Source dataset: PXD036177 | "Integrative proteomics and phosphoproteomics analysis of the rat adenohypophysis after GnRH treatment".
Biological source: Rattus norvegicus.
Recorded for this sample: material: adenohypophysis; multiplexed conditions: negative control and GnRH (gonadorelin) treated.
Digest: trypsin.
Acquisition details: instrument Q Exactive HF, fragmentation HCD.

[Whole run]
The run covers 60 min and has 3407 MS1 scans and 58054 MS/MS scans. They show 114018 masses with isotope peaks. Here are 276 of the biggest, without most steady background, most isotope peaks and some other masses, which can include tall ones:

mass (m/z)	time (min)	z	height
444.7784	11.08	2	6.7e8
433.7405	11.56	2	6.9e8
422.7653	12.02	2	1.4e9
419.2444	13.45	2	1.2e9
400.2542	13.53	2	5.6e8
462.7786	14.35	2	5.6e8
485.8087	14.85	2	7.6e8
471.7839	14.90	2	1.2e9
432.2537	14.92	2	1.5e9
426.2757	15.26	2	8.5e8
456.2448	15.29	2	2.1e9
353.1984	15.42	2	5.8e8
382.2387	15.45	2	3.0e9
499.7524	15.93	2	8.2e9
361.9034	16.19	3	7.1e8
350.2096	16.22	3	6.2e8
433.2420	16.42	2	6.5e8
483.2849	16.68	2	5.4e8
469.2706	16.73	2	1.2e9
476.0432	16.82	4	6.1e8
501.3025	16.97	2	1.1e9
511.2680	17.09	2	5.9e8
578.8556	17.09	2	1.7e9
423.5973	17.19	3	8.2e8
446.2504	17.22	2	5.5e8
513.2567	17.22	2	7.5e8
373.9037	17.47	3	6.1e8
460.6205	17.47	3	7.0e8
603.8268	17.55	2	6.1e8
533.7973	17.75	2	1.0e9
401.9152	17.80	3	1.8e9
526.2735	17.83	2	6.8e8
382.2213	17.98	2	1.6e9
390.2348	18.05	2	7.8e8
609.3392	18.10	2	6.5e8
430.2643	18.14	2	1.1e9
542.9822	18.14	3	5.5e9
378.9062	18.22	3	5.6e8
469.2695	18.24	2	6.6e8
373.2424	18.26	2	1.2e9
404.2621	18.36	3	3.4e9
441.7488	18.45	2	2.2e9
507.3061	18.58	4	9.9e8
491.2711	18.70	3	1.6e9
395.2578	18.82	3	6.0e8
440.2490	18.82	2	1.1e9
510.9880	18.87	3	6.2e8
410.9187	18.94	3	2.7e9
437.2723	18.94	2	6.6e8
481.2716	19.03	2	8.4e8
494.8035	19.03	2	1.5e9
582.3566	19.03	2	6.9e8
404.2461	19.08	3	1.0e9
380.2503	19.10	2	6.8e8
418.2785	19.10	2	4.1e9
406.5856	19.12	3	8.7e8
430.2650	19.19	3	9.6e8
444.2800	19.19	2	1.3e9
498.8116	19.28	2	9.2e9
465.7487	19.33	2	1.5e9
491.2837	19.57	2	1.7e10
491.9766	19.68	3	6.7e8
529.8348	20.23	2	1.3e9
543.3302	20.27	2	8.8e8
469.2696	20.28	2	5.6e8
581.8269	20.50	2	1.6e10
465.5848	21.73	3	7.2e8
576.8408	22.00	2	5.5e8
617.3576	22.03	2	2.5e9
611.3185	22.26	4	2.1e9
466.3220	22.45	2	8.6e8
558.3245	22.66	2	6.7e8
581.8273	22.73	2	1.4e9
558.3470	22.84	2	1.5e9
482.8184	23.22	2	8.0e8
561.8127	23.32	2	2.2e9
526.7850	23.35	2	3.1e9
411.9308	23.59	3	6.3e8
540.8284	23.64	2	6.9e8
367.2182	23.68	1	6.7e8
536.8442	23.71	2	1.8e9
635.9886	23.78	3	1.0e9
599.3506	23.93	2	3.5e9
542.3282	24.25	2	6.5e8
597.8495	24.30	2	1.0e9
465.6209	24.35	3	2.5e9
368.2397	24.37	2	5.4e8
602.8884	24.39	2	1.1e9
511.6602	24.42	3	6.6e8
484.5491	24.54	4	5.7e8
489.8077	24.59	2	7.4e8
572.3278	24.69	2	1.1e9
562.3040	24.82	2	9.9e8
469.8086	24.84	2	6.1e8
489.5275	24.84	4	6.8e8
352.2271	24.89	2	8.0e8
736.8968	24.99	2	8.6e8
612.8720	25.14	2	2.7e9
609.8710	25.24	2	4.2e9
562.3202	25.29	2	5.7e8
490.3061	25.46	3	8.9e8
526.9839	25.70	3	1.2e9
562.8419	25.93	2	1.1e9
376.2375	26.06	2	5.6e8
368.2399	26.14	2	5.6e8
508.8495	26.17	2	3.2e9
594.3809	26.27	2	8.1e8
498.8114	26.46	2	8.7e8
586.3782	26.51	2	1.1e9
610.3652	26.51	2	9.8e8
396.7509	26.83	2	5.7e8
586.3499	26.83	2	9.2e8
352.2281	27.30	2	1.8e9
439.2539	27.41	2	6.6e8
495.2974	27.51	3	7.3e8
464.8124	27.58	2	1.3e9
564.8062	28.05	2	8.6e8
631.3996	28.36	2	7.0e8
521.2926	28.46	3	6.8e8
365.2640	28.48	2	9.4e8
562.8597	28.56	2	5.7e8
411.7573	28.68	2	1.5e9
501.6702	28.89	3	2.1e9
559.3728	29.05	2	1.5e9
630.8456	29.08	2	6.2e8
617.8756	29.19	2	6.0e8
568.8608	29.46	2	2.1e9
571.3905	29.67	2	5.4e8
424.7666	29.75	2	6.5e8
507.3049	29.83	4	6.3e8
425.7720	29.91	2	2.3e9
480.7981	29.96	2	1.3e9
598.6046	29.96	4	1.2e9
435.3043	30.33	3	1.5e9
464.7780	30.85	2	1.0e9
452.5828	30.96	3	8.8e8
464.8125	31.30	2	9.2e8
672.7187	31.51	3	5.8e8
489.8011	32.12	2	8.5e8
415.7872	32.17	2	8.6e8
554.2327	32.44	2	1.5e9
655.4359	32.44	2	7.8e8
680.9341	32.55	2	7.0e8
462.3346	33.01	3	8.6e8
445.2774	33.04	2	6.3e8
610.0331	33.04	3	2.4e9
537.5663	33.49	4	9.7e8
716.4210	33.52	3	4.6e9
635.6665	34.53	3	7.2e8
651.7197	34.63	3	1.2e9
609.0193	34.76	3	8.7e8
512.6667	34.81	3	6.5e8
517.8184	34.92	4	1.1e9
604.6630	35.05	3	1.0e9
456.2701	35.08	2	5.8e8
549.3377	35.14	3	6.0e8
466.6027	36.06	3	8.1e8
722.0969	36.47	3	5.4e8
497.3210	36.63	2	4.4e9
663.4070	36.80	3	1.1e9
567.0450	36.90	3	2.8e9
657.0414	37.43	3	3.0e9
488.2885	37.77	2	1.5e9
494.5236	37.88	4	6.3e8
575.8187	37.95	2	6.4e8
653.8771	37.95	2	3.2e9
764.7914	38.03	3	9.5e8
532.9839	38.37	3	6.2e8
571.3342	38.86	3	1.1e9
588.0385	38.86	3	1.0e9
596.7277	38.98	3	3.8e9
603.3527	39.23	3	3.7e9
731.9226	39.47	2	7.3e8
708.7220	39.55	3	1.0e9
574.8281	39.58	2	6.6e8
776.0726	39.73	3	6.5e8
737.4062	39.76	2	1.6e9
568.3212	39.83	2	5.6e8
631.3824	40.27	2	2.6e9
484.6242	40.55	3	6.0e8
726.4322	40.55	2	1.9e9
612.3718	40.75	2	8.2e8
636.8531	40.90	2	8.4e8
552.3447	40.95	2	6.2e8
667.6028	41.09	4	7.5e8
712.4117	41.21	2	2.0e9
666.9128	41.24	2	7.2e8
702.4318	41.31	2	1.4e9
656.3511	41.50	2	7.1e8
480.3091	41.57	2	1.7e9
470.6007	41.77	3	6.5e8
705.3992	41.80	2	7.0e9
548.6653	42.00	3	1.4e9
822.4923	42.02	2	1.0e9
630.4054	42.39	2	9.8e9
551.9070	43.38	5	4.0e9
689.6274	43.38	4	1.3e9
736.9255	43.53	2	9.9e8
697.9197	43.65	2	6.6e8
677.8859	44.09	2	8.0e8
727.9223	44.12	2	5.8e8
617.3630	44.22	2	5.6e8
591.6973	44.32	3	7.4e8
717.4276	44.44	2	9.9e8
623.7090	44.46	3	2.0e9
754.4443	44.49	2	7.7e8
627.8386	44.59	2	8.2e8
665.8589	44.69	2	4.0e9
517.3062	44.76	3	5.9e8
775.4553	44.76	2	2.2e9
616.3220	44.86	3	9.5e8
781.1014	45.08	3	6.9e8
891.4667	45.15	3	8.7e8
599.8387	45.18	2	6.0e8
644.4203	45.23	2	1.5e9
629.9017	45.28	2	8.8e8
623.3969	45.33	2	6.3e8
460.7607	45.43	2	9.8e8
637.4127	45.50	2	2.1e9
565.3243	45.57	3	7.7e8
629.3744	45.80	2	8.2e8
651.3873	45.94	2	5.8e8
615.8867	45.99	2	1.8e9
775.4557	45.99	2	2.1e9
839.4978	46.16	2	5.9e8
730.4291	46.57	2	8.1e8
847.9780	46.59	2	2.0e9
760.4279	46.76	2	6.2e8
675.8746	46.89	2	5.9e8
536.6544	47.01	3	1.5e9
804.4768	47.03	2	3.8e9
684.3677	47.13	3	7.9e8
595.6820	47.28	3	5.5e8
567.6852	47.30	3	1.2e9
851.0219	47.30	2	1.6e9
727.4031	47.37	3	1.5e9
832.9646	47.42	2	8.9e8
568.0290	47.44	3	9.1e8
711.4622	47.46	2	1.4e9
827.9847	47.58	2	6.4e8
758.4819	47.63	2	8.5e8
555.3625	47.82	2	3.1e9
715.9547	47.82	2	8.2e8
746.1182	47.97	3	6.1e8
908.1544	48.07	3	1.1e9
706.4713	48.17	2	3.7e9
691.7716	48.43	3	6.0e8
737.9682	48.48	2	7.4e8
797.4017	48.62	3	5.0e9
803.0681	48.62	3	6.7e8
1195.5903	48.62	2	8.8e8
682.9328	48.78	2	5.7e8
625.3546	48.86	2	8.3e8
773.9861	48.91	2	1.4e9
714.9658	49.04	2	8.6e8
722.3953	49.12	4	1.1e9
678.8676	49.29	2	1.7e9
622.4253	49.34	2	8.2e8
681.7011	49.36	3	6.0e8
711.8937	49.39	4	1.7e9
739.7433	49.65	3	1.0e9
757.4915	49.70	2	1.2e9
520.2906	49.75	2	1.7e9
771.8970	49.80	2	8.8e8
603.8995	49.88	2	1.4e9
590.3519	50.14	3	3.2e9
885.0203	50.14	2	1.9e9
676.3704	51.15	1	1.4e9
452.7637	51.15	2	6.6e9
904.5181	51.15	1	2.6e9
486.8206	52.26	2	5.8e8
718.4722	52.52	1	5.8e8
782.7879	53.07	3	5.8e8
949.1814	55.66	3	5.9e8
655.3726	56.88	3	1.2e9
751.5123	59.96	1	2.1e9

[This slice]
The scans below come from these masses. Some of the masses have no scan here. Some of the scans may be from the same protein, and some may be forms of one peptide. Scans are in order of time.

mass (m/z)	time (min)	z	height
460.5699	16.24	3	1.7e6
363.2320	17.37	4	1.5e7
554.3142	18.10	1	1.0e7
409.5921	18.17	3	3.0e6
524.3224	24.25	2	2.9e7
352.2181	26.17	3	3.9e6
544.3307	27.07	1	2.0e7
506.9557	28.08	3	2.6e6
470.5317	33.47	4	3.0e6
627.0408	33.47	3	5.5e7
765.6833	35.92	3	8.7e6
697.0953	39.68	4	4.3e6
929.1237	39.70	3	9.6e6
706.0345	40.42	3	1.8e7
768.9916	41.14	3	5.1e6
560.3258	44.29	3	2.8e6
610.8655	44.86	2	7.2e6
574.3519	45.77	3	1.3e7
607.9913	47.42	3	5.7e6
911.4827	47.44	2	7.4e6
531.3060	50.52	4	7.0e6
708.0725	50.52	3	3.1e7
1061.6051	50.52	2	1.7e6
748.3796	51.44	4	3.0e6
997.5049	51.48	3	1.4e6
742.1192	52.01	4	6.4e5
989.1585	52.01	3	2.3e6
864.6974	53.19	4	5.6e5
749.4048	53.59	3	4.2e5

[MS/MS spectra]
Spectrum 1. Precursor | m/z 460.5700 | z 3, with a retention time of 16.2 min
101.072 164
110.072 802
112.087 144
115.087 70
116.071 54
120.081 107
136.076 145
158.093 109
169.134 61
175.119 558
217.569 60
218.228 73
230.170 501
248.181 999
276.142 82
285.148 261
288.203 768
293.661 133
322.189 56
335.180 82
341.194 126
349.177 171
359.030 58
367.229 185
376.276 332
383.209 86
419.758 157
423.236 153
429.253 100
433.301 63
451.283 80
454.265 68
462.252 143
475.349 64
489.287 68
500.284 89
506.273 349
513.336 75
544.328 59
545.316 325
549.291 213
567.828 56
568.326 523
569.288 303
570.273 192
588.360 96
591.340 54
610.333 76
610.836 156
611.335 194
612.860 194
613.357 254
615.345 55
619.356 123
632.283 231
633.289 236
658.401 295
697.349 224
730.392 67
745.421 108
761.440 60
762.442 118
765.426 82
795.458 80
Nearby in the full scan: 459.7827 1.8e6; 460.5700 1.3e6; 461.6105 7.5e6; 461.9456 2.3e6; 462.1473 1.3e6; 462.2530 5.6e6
Peak labels: 175.119 y1, 322.189 y2, 423.236 y3, 570.273 y4, 367.229 b1, 454.265 b2, 569.288 b3, 285.148 b3++, 697.349 b4, 349.177 b4++, 158.093 y1-NH3, 506.273 y4-CH4SO, 619.356 y5-CH4SO, 276.142 b3-H2O++, 101.072 imm Q, 110.072 imm H, 112.087 imm R-NH3, 120.081 imm F, 230.170 whole tag
Proposed sequence: [+229.1629]-HSDQIM[+15.9949]TFR
Certainty: near certain, 99%

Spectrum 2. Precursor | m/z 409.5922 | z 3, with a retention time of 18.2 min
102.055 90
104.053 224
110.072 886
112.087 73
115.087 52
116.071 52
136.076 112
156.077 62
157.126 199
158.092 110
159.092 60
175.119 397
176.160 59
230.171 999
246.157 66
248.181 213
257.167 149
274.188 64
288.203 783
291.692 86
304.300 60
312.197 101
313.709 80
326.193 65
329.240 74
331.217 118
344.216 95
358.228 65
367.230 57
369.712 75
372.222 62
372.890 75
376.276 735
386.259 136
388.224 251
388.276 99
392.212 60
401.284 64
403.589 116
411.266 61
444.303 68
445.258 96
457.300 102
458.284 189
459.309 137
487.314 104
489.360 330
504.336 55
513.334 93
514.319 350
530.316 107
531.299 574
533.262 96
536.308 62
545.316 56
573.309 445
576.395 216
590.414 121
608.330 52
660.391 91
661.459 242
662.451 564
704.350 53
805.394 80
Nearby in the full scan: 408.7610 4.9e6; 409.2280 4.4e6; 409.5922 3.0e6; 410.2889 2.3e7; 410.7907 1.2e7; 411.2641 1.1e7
Peak labels: 376.276 y1, 489.360 y2, 576.395 y3, 344.216 b1, 457.300 b2, 514.319 b3, 326.193 b4++, 369.712 b5++, 403.589 prec-H2O+++, 110.072 imm H, 230.171 whole tag
Proposed sequence: [+229.1629]-NIGHSIK[+229.1629]
Certainty: very likely, 85%

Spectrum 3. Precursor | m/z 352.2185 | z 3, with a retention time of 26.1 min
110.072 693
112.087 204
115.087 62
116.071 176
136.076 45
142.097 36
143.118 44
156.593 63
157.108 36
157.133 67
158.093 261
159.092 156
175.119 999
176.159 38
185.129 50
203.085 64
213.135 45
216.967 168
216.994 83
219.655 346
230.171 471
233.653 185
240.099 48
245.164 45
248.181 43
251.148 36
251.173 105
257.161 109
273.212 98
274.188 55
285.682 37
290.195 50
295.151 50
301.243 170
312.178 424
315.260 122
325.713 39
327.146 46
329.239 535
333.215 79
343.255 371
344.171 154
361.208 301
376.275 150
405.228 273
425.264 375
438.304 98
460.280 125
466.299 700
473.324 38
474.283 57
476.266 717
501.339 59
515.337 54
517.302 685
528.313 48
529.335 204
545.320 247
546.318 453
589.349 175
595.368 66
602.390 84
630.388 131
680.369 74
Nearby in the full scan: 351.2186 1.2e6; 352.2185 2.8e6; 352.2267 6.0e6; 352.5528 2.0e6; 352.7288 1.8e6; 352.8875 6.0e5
Peak labels: 175.119 y1, 312.178 y2, 156.593 y2++, 425.264 y3, 213.135 y3++, 595.368 y5, 361.208 b1, 460.280 b2, 517.302 b3, 630.388 b4, 157.108 y1-H2O, 158.093 y1-NH3, 295.151 y2-NH3, 333.215 a1, 602.390 a4, 110.072 imm H, 112.087 imm R-NH3, 230.171 whole tag
Proposed sequence: [+229.1629]-MVGIIHR
Certainty: very likely, 85%
Runners-up: [+229.1629]-VHLAMVR (long shot, 10%)

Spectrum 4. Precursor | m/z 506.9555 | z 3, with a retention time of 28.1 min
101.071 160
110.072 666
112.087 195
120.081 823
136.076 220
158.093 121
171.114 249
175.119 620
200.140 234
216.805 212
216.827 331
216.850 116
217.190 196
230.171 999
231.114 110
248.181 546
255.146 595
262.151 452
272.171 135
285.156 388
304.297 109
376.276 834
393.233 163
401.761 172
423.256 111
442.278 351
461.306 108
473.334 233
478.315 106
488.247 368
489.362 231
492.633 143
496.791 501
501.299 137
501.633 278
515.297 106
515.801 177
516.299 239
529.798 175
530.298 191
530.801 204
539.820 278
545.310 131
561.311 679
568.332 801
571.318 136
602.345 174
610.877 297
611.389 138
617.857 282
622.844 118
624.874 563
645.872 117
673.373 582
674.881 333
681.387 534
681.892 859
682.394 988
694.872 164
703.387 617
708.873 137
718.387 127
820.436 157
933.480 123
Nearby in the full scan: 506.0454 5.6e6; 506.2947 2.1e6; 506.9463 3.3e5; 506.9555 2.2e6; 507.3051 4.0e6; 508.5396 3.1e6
Peak labels: 175.119 y1, 262.151 y2, 488.247 y4, 423.256 y5++, 496.791 y6++, 561.311 y7++, 617.857 y8++, 674.881 y9++, 703.387 y10++, 171.114 b2, 285.156 b3, 158.093 y1-NH3, 694.872 y10-NH3++, 112.087 imm R-NH3, 120.081 imm F, 230.171 whole tag
Proposed sequence: LGNIEFK[+229.1629]PESR
Certainty: near certain, 99%

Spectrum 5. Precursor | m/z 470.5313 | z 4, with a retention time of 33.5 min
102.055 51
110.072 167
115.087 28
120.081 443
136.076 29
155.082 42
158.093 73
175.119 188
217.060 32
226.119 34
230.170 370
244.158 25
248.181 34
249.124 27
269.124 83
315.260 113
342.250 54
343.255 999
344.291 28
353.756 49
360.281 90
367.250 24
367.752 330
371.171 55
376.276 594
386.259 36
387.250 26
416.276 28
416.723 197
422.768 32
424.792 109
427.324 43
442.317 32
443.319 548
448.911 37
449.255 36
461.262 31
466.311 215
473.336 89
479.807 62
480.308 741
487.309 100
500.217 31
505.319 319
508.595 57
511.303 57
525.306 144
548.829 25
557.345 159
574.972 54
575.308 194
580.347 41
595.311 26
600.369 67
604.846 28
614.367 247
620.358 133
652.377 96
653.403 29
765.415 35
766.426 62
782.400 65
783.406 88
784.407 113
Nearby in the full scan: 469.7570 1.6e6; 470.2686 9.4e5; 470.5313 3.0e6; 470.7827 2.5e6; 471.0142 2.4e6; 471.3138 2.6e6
Peak labels: 376.276 y1, 505.319 y2, 766.426 y4, 367.752 b2++, 416.276 b3++, 480.308 b4++, 557.345 b6++, 614.367 b7++, 487.309 y2-H2O, 244.158 y2-H2O++, 548.829 b6-NH3++, 269.124 internal PGN, 102.055 imm E, 120.081 imm F, 230.170 whole tag
Proposed sequence: [+229.1629]-FK[+229.1629]PQPGNFEK[+229.1629]
Certainty: near certain, 99%

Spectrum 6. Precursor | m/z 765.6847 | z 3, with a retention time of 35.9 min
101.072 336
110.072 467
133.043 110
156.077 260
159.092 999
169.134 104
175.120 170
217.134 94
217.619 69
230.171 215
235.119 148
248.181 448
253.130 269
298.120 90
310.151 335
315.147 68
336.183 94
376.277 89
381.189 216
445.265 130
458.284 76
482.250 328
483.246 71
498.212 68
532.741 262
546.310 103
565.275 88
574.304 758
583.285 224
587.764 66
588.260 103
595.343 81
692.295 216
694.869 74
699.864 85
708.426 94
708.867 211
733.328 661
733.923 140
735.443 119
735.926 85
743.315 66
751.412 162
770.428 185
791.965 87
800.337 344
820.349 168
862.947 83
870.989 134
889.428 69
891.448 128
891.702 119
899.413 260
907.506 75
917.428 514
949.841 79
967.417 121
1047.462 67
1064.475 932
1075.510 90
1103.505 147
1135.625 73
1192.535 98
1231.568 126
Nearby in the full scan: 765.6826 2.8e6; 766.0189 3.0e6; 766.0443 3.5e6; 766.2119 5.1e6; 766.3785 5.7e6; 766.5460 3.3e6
Peak labels: 175.120 y1, 498.212 y3, 692.295 y5, 820.349 y6, 967.417 y7, 1064.475 y8, 532.741 y8++, 1192.535 y9, 458.284 b2, 733.328 b4, 917.428 b6, 1103.505 b7, 1231.568 b8, 899.413 b13++, 1047.462 y8-NH3, 588.260 y9-NH3++, 889.428 a6, 1075.510 a7, 315.147 internal WQ, 101.072 imm Q, 110.072 imm H, 133.043 imm C(cam), 159.092 imm W, 230.171 whole tag
Proposed sequence: [+229.1629]-VEC[+57.0215]DPSWQPFQGHC[+57.0215]YR
Certainty: near certain, 99%

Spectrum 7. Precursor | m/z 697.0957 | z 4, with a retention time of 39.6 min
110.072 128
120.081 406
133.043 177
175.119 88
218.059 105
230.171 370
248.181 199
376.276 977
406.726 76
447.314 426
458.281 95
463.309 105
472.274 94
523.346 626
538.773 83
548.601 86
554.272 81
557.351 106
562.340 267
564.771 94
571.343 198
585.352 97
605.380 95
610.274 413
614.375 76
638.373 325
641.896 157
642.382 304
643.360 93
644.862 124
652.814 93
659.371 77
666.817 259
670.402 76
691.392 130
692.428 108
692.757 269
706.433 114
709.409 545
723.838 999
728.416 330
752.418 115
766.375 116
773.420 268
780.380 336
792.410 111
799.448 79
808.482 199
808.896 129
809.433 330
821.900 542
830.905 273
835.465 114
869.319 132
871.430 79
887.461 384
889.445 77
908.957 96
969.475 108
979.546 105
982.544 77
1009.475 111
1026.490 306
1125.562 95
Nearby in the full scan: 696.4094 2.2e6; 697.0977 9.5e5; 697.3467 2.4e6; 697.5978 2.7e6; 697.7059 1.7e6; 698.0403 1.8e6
Peak labels: 376.276 y1, 523.346 y2, 638.373 y3, 752.418 y4, 809.433 y5, 969.475 y6, 1026.490 y7, 1125.562 y8, 406.726 b5++, 610.274 b8++, 666.817 b9++, 723.838 b10++, 780.380 b11++, 830.905 b12++, 908.957 b14++, 792.410 y5-NH3, 554.272 y8-H2O++, 821.900 b12-H2O++, 871.430 b13-H2O++, 218.059 internal GC[+57.0215], 120.081 imm F, 133.043 imm C(cam), 230.171 whole tag
Proposed sequence: [+229.1629]-DRVPDSC[+57.0215]C[+57.0215]INITVGC[+57.0215]GNDFK[+229.1629]
Certainty: near certain, 99%

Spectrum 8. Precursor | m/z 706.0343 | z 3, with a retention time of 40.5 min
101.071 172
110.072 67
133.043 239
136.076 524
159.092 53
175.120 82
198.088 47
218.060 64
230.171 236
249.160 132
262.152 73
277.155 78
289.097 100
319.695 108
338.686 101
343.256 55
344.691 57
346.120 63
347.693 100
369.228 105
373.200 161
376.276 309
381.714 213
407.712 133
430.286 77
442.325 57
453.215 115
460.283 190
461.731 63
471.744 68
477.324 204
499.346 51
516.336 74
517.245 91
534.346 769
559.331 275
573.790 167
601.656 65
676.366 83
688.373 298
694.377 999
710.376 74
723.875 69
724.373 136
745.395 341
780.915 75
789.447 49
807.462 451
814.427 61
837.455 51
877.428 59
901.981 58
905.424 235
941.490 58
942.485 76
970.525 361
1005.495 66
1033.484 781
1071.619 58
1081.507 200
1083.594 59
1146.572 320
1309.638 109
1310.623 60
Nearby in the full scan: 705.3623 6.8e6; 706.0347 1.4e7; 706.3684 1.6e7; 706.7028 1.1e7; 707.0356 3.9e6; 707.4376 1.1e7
Peak labels: 376.276 y1, 477.324 y2, 534.346 y3, 694.377 y4, 347.693 y4++, 807.462 y5, 970.525 y6, 430.286 b2, 559.331 b3, 688.373 b4, 745.395 b5, 905.424 b6, 1033.484 b7, 1146.572 b8, 1309.638 b9, 516.336 y3-H2O, 676.366 y4-H2O, 338.686 y4-H2O++, 789.447 y5-H2O, 877.428 a6, 1005.495 a7, 218.060 internal GC[+57.0215], 249.160 internal IY-CO, 277.155 internal IY, 289.097 internal C[+57.0215]Q, 346.120 internal GC[+57.0215]Q, 101.071 imm Q, 133.043 imm C(cam), 136.076 imm Y, 230.171 whole tag
Proposed sequence: [+229.1629]-SLEEGC[+57.0215]QIYLC[+57.0215]GTK[+229.1629]
Certainty: near certain, 98%

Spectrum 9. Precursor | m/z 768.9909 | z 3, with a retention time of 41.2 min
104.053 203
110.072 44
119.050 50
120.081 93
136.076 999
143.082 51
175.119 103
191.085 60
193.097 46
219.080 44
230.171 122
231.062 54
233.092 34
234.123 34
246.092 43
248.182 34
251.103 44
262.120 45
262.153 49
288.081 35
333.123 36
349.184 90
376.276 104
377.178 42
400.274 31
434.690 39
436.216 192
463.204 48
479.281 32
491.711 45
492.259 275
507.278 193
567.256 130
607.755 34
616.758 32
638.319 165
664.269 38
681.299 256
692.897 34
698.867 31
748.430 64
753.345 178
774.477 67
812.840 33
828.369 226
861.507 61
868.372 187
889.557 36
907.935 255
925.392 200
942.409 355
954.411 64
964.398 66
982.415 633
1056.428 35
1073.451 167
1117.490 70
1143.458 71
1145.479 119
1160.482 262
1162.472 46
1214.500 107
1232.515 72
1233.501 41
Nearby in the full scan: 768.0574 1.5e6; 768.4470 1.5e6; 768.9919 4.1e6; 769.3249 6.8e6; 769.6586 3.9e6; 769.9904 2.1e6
Peak labels: 175.119 y1, 262.153 y2, 349.184 y3, 436.216 y4, 567.256 y5, 681.299 y6, 828.369 y7, 942.409 y8, 1073.451 y9, 1160.482 y10, 507.278 b3, 638.319 b4, 753.345 b5, 868.372 b6, 925.392 b7, 982.415 b8, 1145.479 b9, 1232.515 b10, 664.269 y6-NH3, 1056.428 y9-NH3, 1143.458 y10-NH3, 964.398 b8-H2O, 1214.500 b10-H2O, 479.281 a3, 1117.490 a9, 191.085 internal SM-CO, 219.080 internal SM, 231.062 internal DD, 233.092 internal YS-H2O, 234.123 internal NF-CO, 246.092 internal MN, 251.103 internal YS, 262.120 internal NF, 288.081 internal DDG, 333.123 internal SMN, 104.053 imm M, 120.081 imm F, 136.076 imm Y, 230.171 whole tag
Proposed sequence: [+229.1629]-GGYMDDGGYSMNFNMSSSR
Certainty: near certain, 99%

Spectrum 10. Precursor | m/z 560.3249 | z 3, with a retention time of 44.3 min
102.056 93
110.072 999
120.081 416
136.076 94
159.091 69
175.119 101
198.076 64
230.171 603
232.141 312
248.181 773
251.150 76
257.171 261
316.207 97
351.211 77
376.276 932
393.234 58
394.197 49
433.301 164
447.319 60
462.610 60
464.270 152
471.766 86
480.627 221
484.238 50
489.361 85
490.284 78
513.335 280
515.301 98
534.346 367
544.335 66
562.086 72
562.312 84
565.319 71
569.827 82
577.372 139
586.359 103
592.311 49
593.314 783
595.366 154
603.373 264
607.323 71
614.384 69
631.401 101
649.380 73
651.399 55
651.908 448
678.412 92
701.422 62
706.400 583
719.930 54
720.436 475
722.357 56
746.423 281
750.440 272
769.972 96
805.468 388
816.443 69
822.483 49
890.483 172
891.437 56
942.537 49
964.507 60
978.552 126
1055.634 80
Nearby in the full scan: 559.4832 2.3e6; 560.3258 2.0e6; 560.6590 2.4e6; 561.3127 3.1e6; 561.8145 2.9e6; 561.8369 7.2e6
Peak labels: 376.276 y1, 513.335 y2, 257.171 y2++, 614.384 y3, 701.422 y4, 351.211 y4++, 816.443 y5, 490.284 b2, 603.373 b3, 750.440 b4, 978.552 b6, 110.072 imm H, 120.081 imm F, 136.076 imm Y, 230.171 whole tag
Proposed sequence: [+229.1629]-PYLFLDSTHK[+229.1629]
Certainty: near certain, 99%

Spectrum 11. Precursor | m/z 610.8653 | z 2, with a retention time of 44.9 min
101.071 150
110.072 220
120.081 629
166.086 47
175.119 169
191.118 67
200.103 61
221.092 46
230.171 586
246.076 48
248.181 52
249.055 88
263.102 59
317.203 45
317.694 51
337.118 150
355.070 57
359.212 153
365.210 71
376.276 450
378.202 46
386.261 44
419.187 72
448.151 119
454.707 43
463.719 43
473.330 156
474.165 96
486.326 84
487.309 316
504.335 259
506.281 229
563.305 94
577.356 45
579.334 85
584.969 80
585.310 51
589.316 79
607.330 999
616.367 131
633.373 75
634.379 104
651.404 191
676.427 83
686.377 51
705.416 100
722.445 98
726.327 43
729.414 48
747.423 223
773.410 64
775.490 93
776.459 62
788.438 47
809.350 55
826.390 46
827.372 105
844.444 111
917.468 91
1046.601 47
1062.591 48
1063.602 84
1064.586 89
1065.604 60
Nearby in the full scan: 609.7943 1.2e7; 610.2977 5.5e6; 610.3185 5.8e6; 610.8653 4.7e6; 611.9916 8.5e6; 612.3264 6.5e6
Peak labels: 175.119 y1, 317.203 b1, 577.356 b3, 676.427 b4, 775.490 b5, 1046.601 b8, 120.081 imm F, 230.171 whole tag
Proposed sequence: [+229.1629]-SLFVVVGDR
Certainty: very likely, 90%

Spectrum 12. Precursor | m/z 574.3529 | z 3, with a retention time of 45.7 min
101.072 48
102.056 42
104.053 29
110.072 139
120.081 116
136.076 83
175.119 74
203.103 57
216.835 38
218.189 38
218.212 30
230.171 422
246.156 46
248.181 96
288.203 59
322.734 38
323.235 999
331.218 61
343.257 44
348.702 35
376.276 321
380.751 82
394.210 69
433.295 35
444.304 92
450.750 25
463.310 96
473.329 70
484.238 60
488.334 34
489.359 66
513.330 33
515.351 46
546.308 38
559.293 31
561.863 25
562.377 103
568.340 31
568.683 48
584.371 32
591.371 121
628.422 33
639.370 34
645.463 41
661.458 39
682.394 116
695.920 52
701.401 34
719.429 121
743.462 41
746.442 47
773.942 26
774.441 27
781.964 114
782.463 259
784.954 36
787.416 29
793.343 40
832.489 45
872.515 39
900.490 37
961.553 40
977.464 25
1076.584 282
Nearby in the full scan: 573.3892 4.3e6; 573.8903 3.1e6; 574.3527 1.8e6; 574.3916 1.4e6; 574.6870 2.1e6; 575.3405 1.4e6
Peak labels: 376.276 y1, 645.463 y3, 323.235 y3++, 380.751 y4++, 639.370 y8++, 695.920 y9++, 331.218 b1, 444.304 b2, 591.371 b3, 719.429 b4, 961.553 b6, 1076.584 b7, 515.351 y2-NH3, 743.462 y4-NH3, 101.072 imm Q, 102.056 imm E, 120.081 imm F, 230.171 whole tag
Proposed sequence: [+229.1629]-TLFQLEDLRK[+229.1629]
Certainty: near certain, 99%

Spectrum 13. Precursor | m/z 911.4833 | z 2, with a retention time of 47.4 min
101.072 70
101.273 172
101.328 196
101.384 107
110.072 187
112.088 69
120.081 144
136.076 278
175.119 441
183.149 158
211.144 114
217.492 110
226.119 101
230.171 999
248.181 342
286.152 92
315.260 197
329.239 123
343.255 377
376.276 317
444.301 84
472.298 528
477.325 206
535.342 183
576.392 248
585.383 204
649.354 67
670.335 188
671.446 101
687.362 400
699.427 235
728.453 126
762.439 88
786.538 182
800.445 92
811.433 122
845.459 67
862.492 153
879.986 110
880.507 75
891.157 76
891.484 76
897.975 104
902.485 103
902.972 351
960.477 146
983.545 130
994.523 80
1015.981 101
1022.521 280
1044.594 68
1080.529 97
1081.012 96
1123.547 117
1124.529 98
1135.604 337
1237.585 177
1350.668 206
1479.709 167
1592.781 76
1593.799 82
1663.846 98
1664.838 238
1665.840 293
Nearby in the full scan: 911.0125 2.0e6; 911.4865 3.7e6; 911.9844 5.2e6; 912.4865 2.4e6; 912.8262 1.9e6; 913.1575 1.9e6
Peak labels: 175.119 y1, 687.362 y6, 800.445 y7, 960.477 y8, 1123.547 y9, 1237.585 y10, 1350.668 y11, 1479.709 y12, 343.255 b1, 472.298 b2, 585.383 b3, 699.427 b4, 862.492 b5, 1022.521 b6, 1135.604 b7, 286.152 y2-NH3, 670.335 y6-NH3, 845.459 b5-NH3, 315.260 a1, 444.301 a2, 994.523 a6, 902.485 prec-H2O++, 902.972 prec-NH3++, 183.149 internal IP-CO, 211.144 internal IP, 101.072 imm Q, 112.088 imm R-NH3, 136.076 imm Y, 230.171 whole tag
Proposed sequence: [+229.1629]-LELNYC[+57.0215]IPMGVQR
Certainty: near certain, 99%

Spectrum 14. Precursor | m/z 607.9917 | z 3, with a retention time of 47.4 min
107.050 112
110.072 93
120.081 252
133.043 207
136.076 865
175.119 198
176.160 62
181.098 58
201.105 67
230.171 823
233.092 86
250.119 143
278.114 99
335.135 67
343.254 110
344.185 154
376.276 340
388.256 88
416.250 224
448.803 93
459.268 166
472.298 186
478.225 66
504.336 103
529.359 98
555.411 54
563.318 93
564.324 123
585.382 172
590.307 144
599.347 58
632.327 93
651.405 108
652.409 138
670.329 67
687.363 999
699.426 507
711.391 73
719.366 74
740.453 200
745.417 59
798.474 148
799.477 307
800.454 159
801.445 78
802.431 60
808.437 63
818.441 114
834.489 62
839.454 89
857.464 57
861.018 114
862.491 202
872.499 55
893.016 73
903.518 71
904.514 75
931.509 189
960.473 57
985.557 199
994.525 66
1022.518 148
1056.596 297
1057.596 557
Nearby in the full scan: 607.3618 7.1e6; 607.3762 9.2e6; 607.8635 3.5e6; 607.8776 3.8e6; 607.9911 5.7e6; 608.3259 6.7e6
The same neutral mass as scan 13, at another charge and at about the same time. Recurring here: that scan's b3, b4, b5, b6, y1, y6, y7 and y8.
Peak labels: 175.119 y1, 459.268 y4, 590.307 y5, 687.363 y6, 344.185 y6++, 800.454 y7, 960.473 y8, 343.254 b1, 472.298 b2, 585.382 b3, 699.426 b4, 862.491 b5, 1022.518 b6, 670.329 y6-NH3, 834.489 a5, 994.525 a6, 133.043 imm C(cam), 136.076 imm Y, 230.171 whole tag
Proposed sequence: [+229.1629]-LELNYC[+57.0215]IPMGVQR
Certainty: near certain, 99%

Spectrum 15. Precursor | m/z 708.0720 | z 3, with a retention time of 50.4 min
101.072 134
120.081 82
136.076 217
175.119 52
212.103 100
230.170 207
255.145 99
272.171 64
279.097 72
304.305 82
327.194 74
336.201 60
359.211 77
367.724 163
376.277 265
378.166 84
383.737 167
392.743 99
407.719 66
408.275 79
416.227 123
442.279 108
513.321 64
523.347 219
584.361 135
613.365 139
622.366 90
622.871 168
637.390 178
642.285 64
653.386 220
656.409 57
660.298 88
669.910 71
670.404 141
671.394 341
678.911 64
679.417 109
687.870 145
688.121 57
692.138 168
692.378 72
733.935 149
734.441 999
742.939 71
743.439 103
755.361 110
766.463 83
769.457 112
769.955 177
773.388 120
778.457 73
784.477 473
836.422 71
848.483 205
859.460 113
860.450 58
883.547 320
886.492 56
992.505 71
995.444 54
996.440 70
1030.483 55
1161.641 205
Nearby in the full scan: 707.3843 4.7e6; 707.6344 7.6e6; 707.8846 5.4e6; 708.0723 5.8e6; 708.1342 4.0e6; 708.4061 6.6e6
Peak labels: 376.277 y1, 523.347 y2, 637.390 y3, 734.441 y4, 367.724 y4++, 848.483 y5, 513.321 b3, 584.361 b4, 671.394 b5, 784.477 b6, 883.547 b7, 1161.641 b9, 359.211 y4-NH3++, 416.227 y5-NH3++, 653.386 b5-H2O, 766.463 b6-H2O, 212.103 internal NP, 279.097 internal YD, 378.166 internal VYD, 120.081 imm F, 136.076 imm Y, 230.170 whole tag
Proposed sequence: [+229.1629]-SPVASIVYDLNPNFK[+229.1629]
Certainty: near certain, 99%

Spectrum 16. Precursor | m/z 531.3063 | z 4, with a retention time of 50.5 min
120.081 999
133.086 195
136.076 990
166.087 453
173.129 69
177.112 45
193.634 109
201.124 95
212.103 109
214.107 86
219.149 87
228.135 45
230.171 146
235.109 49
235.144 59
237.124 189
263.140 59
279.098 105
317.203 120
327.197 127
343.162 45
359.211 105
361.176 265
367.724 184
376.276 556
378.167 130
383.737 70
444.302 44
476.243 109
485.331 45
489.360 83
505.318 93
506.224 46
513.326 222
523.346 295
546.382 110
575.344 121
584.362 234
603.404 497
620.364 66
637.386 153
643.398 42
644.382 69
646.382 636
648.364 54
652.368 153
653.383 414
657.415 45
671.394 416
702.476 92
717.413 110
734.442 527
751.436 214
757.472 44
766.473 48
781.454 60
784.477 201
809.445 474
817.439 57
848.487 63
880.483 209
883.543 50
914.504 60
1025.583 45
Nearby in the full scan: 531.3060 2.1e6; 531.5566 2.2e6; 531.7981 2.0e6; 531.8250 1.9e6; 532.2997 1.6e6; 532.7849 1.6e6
Same neutral mass as scan 15, in a different charge state and at about the same time. Shared peaks include scan 15's b6, b7, y1, y2, y3, y4, y4++ and y5.
Peak labels: 376.276 y1, 523.346 y2, 637.386 y3, 734.442 y4, 367.724 y4++, 848.487 y5, 317.203 b1, 513.326 b3, 584.362 b4, 671.394 b5, 784.477 b6, 883.543 b7, 620.364 y3-NH3, 717.413 y4-NH3, 359.211 y4-NH3++, 653.383 b5-H2O, 766.473 b6-H2O, 485.331 a3, 643.398 a5, 173.129 internal SI-CO, 201.124 internal SI, 212.103 internal NP, 228.135 internal LN, 235.144 internal VY-CO, 263.140 internal VY, 279.098 internal YD, 343.162 internal DLN, 378.167 internal VYD, 506.224 internal YDLN, 120.081 imm F, 136.076 imm Y, 230.171 whole tag
Proposed sequence: [+229.1629]-SPVASIVYDLNPNFK[+229.1629]
Certainty: near certain, 99%

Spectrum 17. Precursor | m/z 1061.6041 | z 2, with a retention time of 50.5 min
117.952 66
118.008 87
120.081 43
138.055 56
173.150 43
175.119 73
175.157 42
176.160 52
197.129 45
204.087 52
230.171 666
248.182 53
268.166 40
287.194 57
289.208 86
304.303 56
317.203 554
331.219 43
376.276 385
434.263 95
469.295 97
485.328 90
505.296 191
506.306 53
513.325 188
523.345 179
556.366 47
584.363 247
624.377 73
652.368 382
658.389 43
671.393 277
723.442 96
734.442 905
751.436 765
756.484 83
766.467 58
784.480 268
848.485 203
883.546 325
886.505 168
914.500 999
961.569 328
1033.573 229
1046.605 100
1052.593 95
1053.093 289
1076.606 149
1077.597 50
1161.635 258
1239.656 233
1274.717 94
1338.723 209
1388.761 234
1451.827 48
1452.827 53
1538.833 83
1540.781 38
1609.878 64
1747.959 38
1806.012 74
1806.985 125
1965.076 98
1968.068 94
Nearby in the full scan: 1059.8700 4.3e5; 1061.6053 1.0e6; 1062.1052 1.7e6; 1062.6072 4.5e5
The same neutral mass as scan 15, at another charge and at about the same time. Shared peaks include that scan's b5, b6, b7, b9, y1, y2, y4 and y5.
Peak labels: 376.276 y1, 523.345 y2, 734.442 y4, 848.485 y5, 961.569 y6, 1076.606 y7, 1239.656 y8, 1338.723 y9, 1451.827 y10, 1538.833 y11, 1609.878 y12, 1806.012 y14, 317.203 b1, 513.325 b3, 584.363 b4, 671.393 b5, 784.480 b6, 883.546 b7, 1046.605 b8, 1161.635 b9, 1274.717 b10, 1388.761 b11, 766.467 b6-H2O, 289.208 a1, 485.328 a3, 556.366 a4, 756.484 a6, 1052.593 prec-H2O++, 1053.093 prec-NH3++, 197.129 internal PV, 268.166 internal PVA, 120.081 imm F, 230.171 whole tag, 1452.827 y10 isotope
Proposed sequence: [+229.1629]-SPVASIVYDLNPNFK[+229.1629]
Certainty: near certain, 99%

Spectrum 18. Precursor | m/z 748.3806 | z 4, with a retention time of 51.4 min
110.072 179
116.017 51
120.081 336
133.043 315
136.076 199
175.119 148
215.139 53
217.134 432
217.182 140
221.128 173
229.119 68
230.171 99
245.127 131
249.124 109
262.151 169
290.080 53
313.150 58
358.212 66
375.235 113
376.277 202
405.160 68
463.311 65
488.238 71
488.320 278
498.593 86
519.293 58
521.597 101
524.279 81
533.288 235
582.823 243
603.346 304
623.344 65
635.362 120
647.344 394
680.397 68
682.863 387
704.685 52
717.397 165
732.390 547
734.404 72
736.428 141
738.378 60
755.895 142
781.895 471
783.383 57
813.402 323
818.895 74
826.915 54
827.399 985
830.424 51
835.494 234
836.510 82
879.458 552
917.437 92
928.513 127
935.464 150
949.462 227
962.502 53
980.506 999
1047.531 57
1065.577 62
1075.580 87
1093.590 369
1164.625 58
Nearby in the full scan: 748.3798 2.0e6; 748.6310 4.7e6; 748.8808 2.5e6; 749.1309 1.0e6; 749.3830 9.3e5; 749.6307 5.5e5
Peak labels: 175.119 y1, 262.151 y2, 375.235 y3, 488.320 y4, 603.346 y5, 732.390 y6, 879.458 y7, 980.506 y8, 1093.590 y9, 680.397 b4, 928.513 b6, 1065.577 b7, 533.288 b7++, 582.823 b8++, 647.344 b9++, 682.863 b10++, 498.593 b11+++, 827.399 b12++, 949.462 b14++, 704.685 b16+++, 245.127 y2-NH3, 358.212 y3-NH3, 962.502 y8-H2O, 1075.580 y9-H2O, 524.279 b7-H2O++, 738.378 b11-H2O++, 1047.531 b16-H2O++, 215.139 internal LT, 221.128 internal FT-CO, 229.119 internal VE, 249.124 internal FT, 290.080 internal EC[+57.0215], 405.160 internal C[+57.0215]PF, 110.072 imm H, 120.081 imm F, 133.043 imm C(cam), 230.171 whole tag
Proposed sequence: [+229.1629]-HLAEFTHVEAEC[+57.0215]PFLTFEDLLSR
Certainty: near certain, 99%

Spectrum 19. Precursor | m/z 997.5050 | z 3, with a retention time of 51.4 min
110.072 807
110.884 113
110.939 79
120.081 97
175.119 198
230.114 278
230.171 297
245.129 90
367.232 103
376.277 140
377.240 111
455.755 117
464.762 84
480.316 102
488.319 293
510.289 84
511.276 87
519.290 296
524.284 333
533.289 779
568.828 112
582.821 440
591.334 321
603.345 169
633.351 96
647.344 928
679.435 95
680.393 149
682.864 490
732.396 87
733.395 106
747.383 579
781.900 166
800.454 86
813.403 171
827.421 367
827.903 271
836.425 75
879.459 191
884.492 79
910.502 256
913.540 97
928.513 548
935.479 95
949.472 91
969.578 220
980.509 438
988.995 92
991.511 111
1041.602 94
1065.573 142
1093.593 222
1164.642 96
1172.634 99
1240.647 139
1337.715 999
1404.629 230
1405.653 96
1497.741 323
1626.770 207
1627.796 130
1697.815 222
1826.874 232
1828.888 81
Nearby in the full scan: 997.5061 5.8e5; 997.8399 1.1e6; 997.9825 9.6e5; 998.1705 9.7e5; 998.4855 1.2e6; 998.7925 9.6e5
The same neutral mass as scan 18, at another charge and at about the same time. Recurring here: scan 18's b14++, y1, y4, y5, y6, y7, y8 and y9.
Peak labels: 175.119 y1, 488.319 y4, 603.345 y5, 732.396 y6, 879.459 y7, 980.509 y8, 1093.593 y9, 1240.647 y10, 1337.715 y11, 1497.741 y12, 1626.770 y13, 1697.815 y14, 1826.874 y15, 367.232 b1, 480.316 b2, 680.393 b4, 928.513 b6, 464.762 b6++, 1065.573 b7, 533.289 b7++, 1164.642 b8, 582.821 b8++, 647.344 b9++, 682.864 b10++, 747.383 b11++, 949.472 b14++, 245.129 y2-NH3, 910.502 b6-H2O, 455.755 b6-H2O++, 524.284 b7-H2O++, 991.511 prec-H2O+++, 110.072 imm H, 120.081 imm F, 230.171 whole tag
Proposed sequence: [+229.1629]-HLAEFTHVEAEC[+57.0215]PFLTFEDLLSR
Certainty: near certain, 99%

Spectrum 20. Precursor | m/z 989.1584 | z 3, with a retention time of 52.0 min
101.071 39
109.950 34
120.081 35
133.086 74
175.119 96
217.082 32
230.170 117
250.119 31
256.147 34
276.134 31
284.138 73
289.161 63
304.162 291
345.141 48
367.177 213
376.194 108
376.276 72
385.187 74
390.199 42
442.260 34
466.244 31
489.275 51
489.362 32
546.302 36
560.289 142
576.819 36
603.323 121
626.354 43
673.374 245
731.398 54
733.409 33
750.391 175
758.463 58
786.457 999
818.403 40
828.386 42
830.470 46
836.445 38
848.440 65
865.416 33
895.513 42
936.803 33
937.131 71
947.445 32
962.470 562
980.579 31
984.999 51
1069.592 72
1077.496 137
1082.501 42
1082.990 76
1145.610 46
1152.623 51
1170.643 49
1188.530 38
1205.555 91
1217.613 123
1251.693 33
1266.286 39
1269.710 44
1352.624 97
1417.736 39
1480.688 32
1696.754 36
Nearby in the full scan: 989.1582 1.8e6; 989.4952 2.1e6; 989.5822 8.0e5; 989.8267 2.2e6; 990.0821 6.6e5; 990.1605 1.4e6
Peak labels: 175.119 y1, 289.161 y3, 376.194 y4, 489.275 y5, 546.302 y6, 603.323 y7, 750.391 y8, 865.416 y9, 962.470 y10, 1077.496 y11, 1205.555 y12, 1352.624 y13, 1480.688 y14, 1696.754 y16, 560.289 b4, 673.374 b5, 786.457 b6, 1069.592 b8, 1170.643 b9, 1269.710 b10, 1188.530 y12-NH3, 1152.623 b9-H2O, 1251.693 b10-H2O, 758.463 a6, 217.082 internal SE, 256.147 internal PW-CO, 276.134 internal QF, 284.138 internal PW, 345.141 internal SEQ, 367.177 internal PWT-H2O, 385.187 internal PWT, 101.071 imm Q, 120.081 imm F, 230.170 whole tag
Proposed sequence: [+229.1629]-ASGDLLPWTVSEQFQDPDFGGLSGGR
Certainty: near certain, 99%

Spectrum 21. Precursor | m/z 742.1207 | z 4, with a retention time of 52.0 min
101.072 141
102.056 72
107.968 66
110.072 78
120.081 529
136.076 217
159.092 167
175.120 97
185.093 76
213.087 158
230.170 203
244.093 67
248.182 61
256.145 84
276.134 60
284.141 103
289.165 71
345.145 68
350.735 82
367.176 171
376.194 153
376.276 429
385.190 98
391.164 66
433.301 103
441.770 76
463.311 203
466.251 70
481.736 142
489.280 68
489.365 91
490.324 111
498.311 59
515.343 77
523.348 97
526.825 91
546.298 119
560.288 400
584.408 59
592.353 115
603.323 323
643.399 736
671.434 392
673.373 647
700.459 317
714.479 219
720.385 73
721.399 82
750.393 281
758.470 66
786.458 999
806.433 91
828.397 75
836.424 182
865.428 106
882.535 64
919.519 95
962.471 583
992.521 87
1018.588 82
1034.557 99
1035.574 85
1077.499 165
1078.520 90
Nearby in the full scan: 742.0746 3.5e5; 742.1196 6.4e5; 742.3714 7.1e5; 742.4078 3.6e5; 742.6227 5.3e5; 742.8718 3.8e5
Same neutral mass as scan 20, at another charge and at about the same time. Recurring here: scan 20's y4, y5, y6, y7, y8, y9, y10 and y11.
Peak labels: 175.120 y1, 289.165 y3, 376.194 y4, 489.280 y5, 546.298 y6, 603.323 y7, 750.393 y8, 865.428 y9, 962.471 y10, 481.736 y10++, 1077.499 y11, 560.288 b4, 673.373 b5, 786.458 b6, 185.093 internal DP-CO, 213.087 internal DP, 244.093 internal QD, 256.145 internal PW-CO, 276.134 internal QF, 284.141 internal PW, 367.176 internal PWT-H2O, 385.190 internal PWT, 391.164 internal FQD, 101.072 imm Q, 102.056 imm E, 120.081 imm F, 159.092 imm W, 230.170 whole tag
Proposed sequence: [+229.1629]-ASGDLLPWTVSEQFQDPDFGGLSGGR
Certainty: near certain, 99%

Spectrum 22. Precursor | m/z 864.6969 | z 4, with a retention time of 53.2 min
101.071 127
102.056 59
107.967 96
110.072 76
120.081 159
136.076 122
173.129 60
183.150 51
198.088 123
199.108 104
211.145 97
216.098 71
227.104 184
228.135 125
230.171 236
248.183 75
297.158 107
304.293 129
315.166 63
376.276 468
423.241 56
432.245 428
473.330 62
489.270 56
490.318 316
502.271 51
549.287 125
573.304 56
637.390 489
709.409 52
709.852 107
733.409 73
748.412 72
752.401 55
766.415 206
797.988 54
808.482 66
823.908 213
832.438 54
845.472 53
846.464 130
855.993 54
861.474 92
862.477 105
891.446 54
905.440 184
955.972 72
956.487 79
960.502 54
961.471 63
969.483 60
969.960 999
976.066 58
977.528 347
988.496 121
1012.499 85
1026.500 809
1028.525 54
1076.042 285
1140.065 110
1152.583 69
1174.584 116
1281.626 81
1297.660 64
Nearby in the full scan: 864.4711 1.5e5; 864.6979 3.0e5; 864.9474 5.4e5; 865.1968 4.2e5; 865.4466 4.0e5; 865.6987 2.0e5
Peak labels: 376.276 y1, 490.318 y2, 637.390 y3, 432.245 y5++, 977.528 y6, 489.270 y6++, 549.287 b3, 733.409 b5, 861.474 b6, 1152.583 b8, 1281.626 b9, 709.852 b10++, 823.908 b12++, 905.440 b13++, 969.960 b14++, 1026.500 b15++, 1076.042 b16++, 1140.065 b17++, 748.412 y4-H2O, 845.472 y5-H2O, 846.464 y5-NH3, 423.241 y5-H2O++, 960.502 y6-NH3, 1174.584 b18-H2O++, 198.088 internal QS-H2O, 199.108 internal PE-CO, 216.098 internal QS, 227.104 internal PE, 228.135 internal VQ, 297.158 internal VQS-H2O, 315.166 internal VQS, 101.071 imm Q, 102.056 imm E, 110.072 imm H, 120.081 imm F, 136.076 imm Y, 230.171 whole tag
Proposed sequence: [+229.1629]-GFDALQYQEHLDYEIVQSLNPEFNK[+229.1629]
Certainty: near certain, 99%

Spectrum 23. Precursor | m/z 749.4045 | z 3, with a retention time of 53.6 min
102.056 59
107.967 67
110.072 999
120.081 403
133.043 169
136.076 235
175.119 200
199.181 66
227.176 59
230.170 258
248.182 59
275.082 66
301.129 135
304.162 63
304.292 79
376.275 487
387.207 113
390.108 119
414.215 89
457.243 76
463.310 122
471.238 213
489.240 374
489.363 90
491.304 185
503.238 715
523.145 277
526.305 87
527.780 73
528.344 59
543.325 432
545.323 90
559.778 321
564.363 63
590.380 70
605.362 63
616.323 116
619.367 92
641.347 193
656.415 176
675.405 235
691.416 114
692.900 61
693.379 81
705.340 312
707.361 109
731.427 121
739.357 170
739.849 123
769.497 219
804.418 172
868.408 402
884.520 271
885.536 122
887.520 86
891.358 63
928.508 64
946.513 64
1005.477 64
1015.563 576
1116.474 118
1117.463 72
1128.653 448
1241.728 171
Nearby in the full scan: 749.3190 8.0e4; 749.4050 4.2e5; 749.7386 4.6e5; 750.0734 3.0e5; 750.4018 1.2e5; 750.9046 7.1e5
Peak labels: 175.119 y1, 543.325 y5, 656.415 y6, 769.497 y7, 884.520 y8, 1015.563 y9, 1128.653 y10, 1241.728 y11, 705.340 b4, 868.408 b5, 1005.477 b6, 503.238 b6++, 559.778 b7++, 616.323 b8++, 739.357 b10++, 526.305 y5-NH3, 641.347 b4-CH4SO, 199.181 internal LI-CO, 227.176 internal LI, 301.129 internal YH, 414.215 internal YHL, 110.072 imm H, 136.076 imm Y, 230.170 whole tag
Proposed sequence: [+229.1629]-NM[+15.9949]VDYHLIMDLIPAISR
Certainty: near certain, 99%

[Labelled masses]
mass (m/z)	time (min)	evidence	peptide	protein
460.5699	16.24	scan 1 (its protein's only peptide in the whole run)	[+229.1629]-HSDQIM[+15.9949]TFR	ABRAXAS1 (rests on one peptide)
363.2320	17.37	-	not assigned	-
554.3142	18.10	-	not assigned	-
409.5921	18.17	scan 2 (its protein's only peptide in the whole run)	[+229.1629]-NIGHSIK[+229.1629]	Esam (rests on one peptide)
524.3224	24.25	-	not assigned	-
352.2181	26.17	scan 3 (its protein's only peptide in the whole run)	[+229.1629]-MVGIIHR	Pbx3 (rests on one peptide)
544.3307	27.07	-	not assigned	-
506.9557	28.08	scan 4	LGNIEFK[+229.1629]PESR	Myo1b
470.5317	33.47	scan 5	[+229.1629]-FK[+229.1629]PQPGNFEK[+229.1629]	Samm50
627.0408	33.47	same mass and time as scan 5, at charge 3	[+229.1629]-FK[+229.1629]PQPGNFEK[+229.1629]	Samm50
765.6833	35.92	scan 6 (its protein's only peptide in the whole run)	[+229.1629]-VEC[+57.0215]DPSWQPFQGHC[+57.0215]YR	Mrc2 (rests on one peptide)
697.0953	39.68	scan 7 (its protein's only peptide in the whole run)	[+229.1629]-DRVPDSC[+57.0215]C[+57.0215]INITVGC[+57.0215]GNDFK[+229.1629]	Cd63 (rests on one peptide)
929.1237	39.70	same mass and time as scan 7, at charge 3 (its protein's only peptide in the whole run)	[+229.1629]-DRVPDSC[+57.0215]C[+57.0215]INITVGC[+57.0215]GNDFK[+229.1629]	Cd63 (rests on one peptide)
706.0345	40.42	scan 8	[+229.1629]-SLEEGC[+57.0215]QIYLC[+57.0215]GTK[+229.1629]	Rab24
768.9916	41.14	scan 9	[+229.1629]-GGYMDDGGYSMNFNMSSSR	Rbmxrtl (or a close relative)
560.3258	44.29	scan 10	[+229.1629]-PYLFLDSTHK[+229.1629]	Myo1b
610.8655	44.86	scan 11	[+229.1629]-SLFVVVGDR	Nat10
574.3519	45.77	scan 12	[+229.1629]-TLFQLEDLRK[+229.1629]	Myo1b
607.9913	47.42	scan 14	[+229.1629]-LELNYC[+57.0215]IPMGVQR	Samm50
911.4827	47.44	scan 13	[+229.1629]-LELNYC[+57.0215]IPMGVQR	Samm50
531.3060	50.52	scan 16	[+229.1629]-SPVASIVYDLNPNFK[+229.1629]	Nars1
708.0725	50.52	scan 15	[+229.1629]-SPVASIVYDLNPNFK[+229.1629]	Nars1
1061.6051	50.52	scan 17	[+229.1629]-SPVASIVYDLNPNFK[+229.1629]	Nars1
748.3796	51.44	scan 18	[+229.1629]-HLAEFTHVEAEC[+57.0215]PFLTFEDLLSR	Nars1
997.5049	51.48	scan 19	[+229.1629]-HLAEFTHVEAEC[+57.0215]PFLTFEDLLSR	Nars1
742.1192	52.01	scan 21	[+229.1629]-ASGDLLPWTVSEQFQDPDFGGLSGGR	Nat10
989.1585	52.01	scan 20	[+229.1629]-ASGDLLPWTVSEQFQDPDFGGLSGGR	Nat10
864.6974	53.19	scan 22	[+229.1629]-GFDALQYQEHLDYEIVQSLNPEFNK[+229.1629]	Nat10
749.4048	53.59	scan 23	[+229.1629]-NM[+15.9949]VDYHLIMDLIPAISR	Nat10

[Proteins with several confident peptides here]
- Scans 4, 10 and 12: 3 peptides of Unconventional myosin-Ib (Myo1b, Q05096). These scans cover residues 281-291, 692-701 and 903-912 of its 1136 residues.
- Scans 5, 13 and 14: 2 peptides of Sorting and assembly machinery component 50 homolog (Samm50, Q6AXV4). These scans cover residues 177-186 and 440-452 of its 469 residues.
- Scans 11, 20, 21, 22 and 23: 4 peptides of RNA cytidine acetyltransferase (Nat10, A6HNS0). These scans cover residues 24-32, 329-353, 600-625 and 831-847 of its 1024 residues.
- Scans 15, 16, 17, 18 and 19: 2 peptides of Asparagine--tRNA ligase, cytoplasmic (Nars1, F1LPV0). These scans cover residues 342-364 and 379-393 of its 559 residues.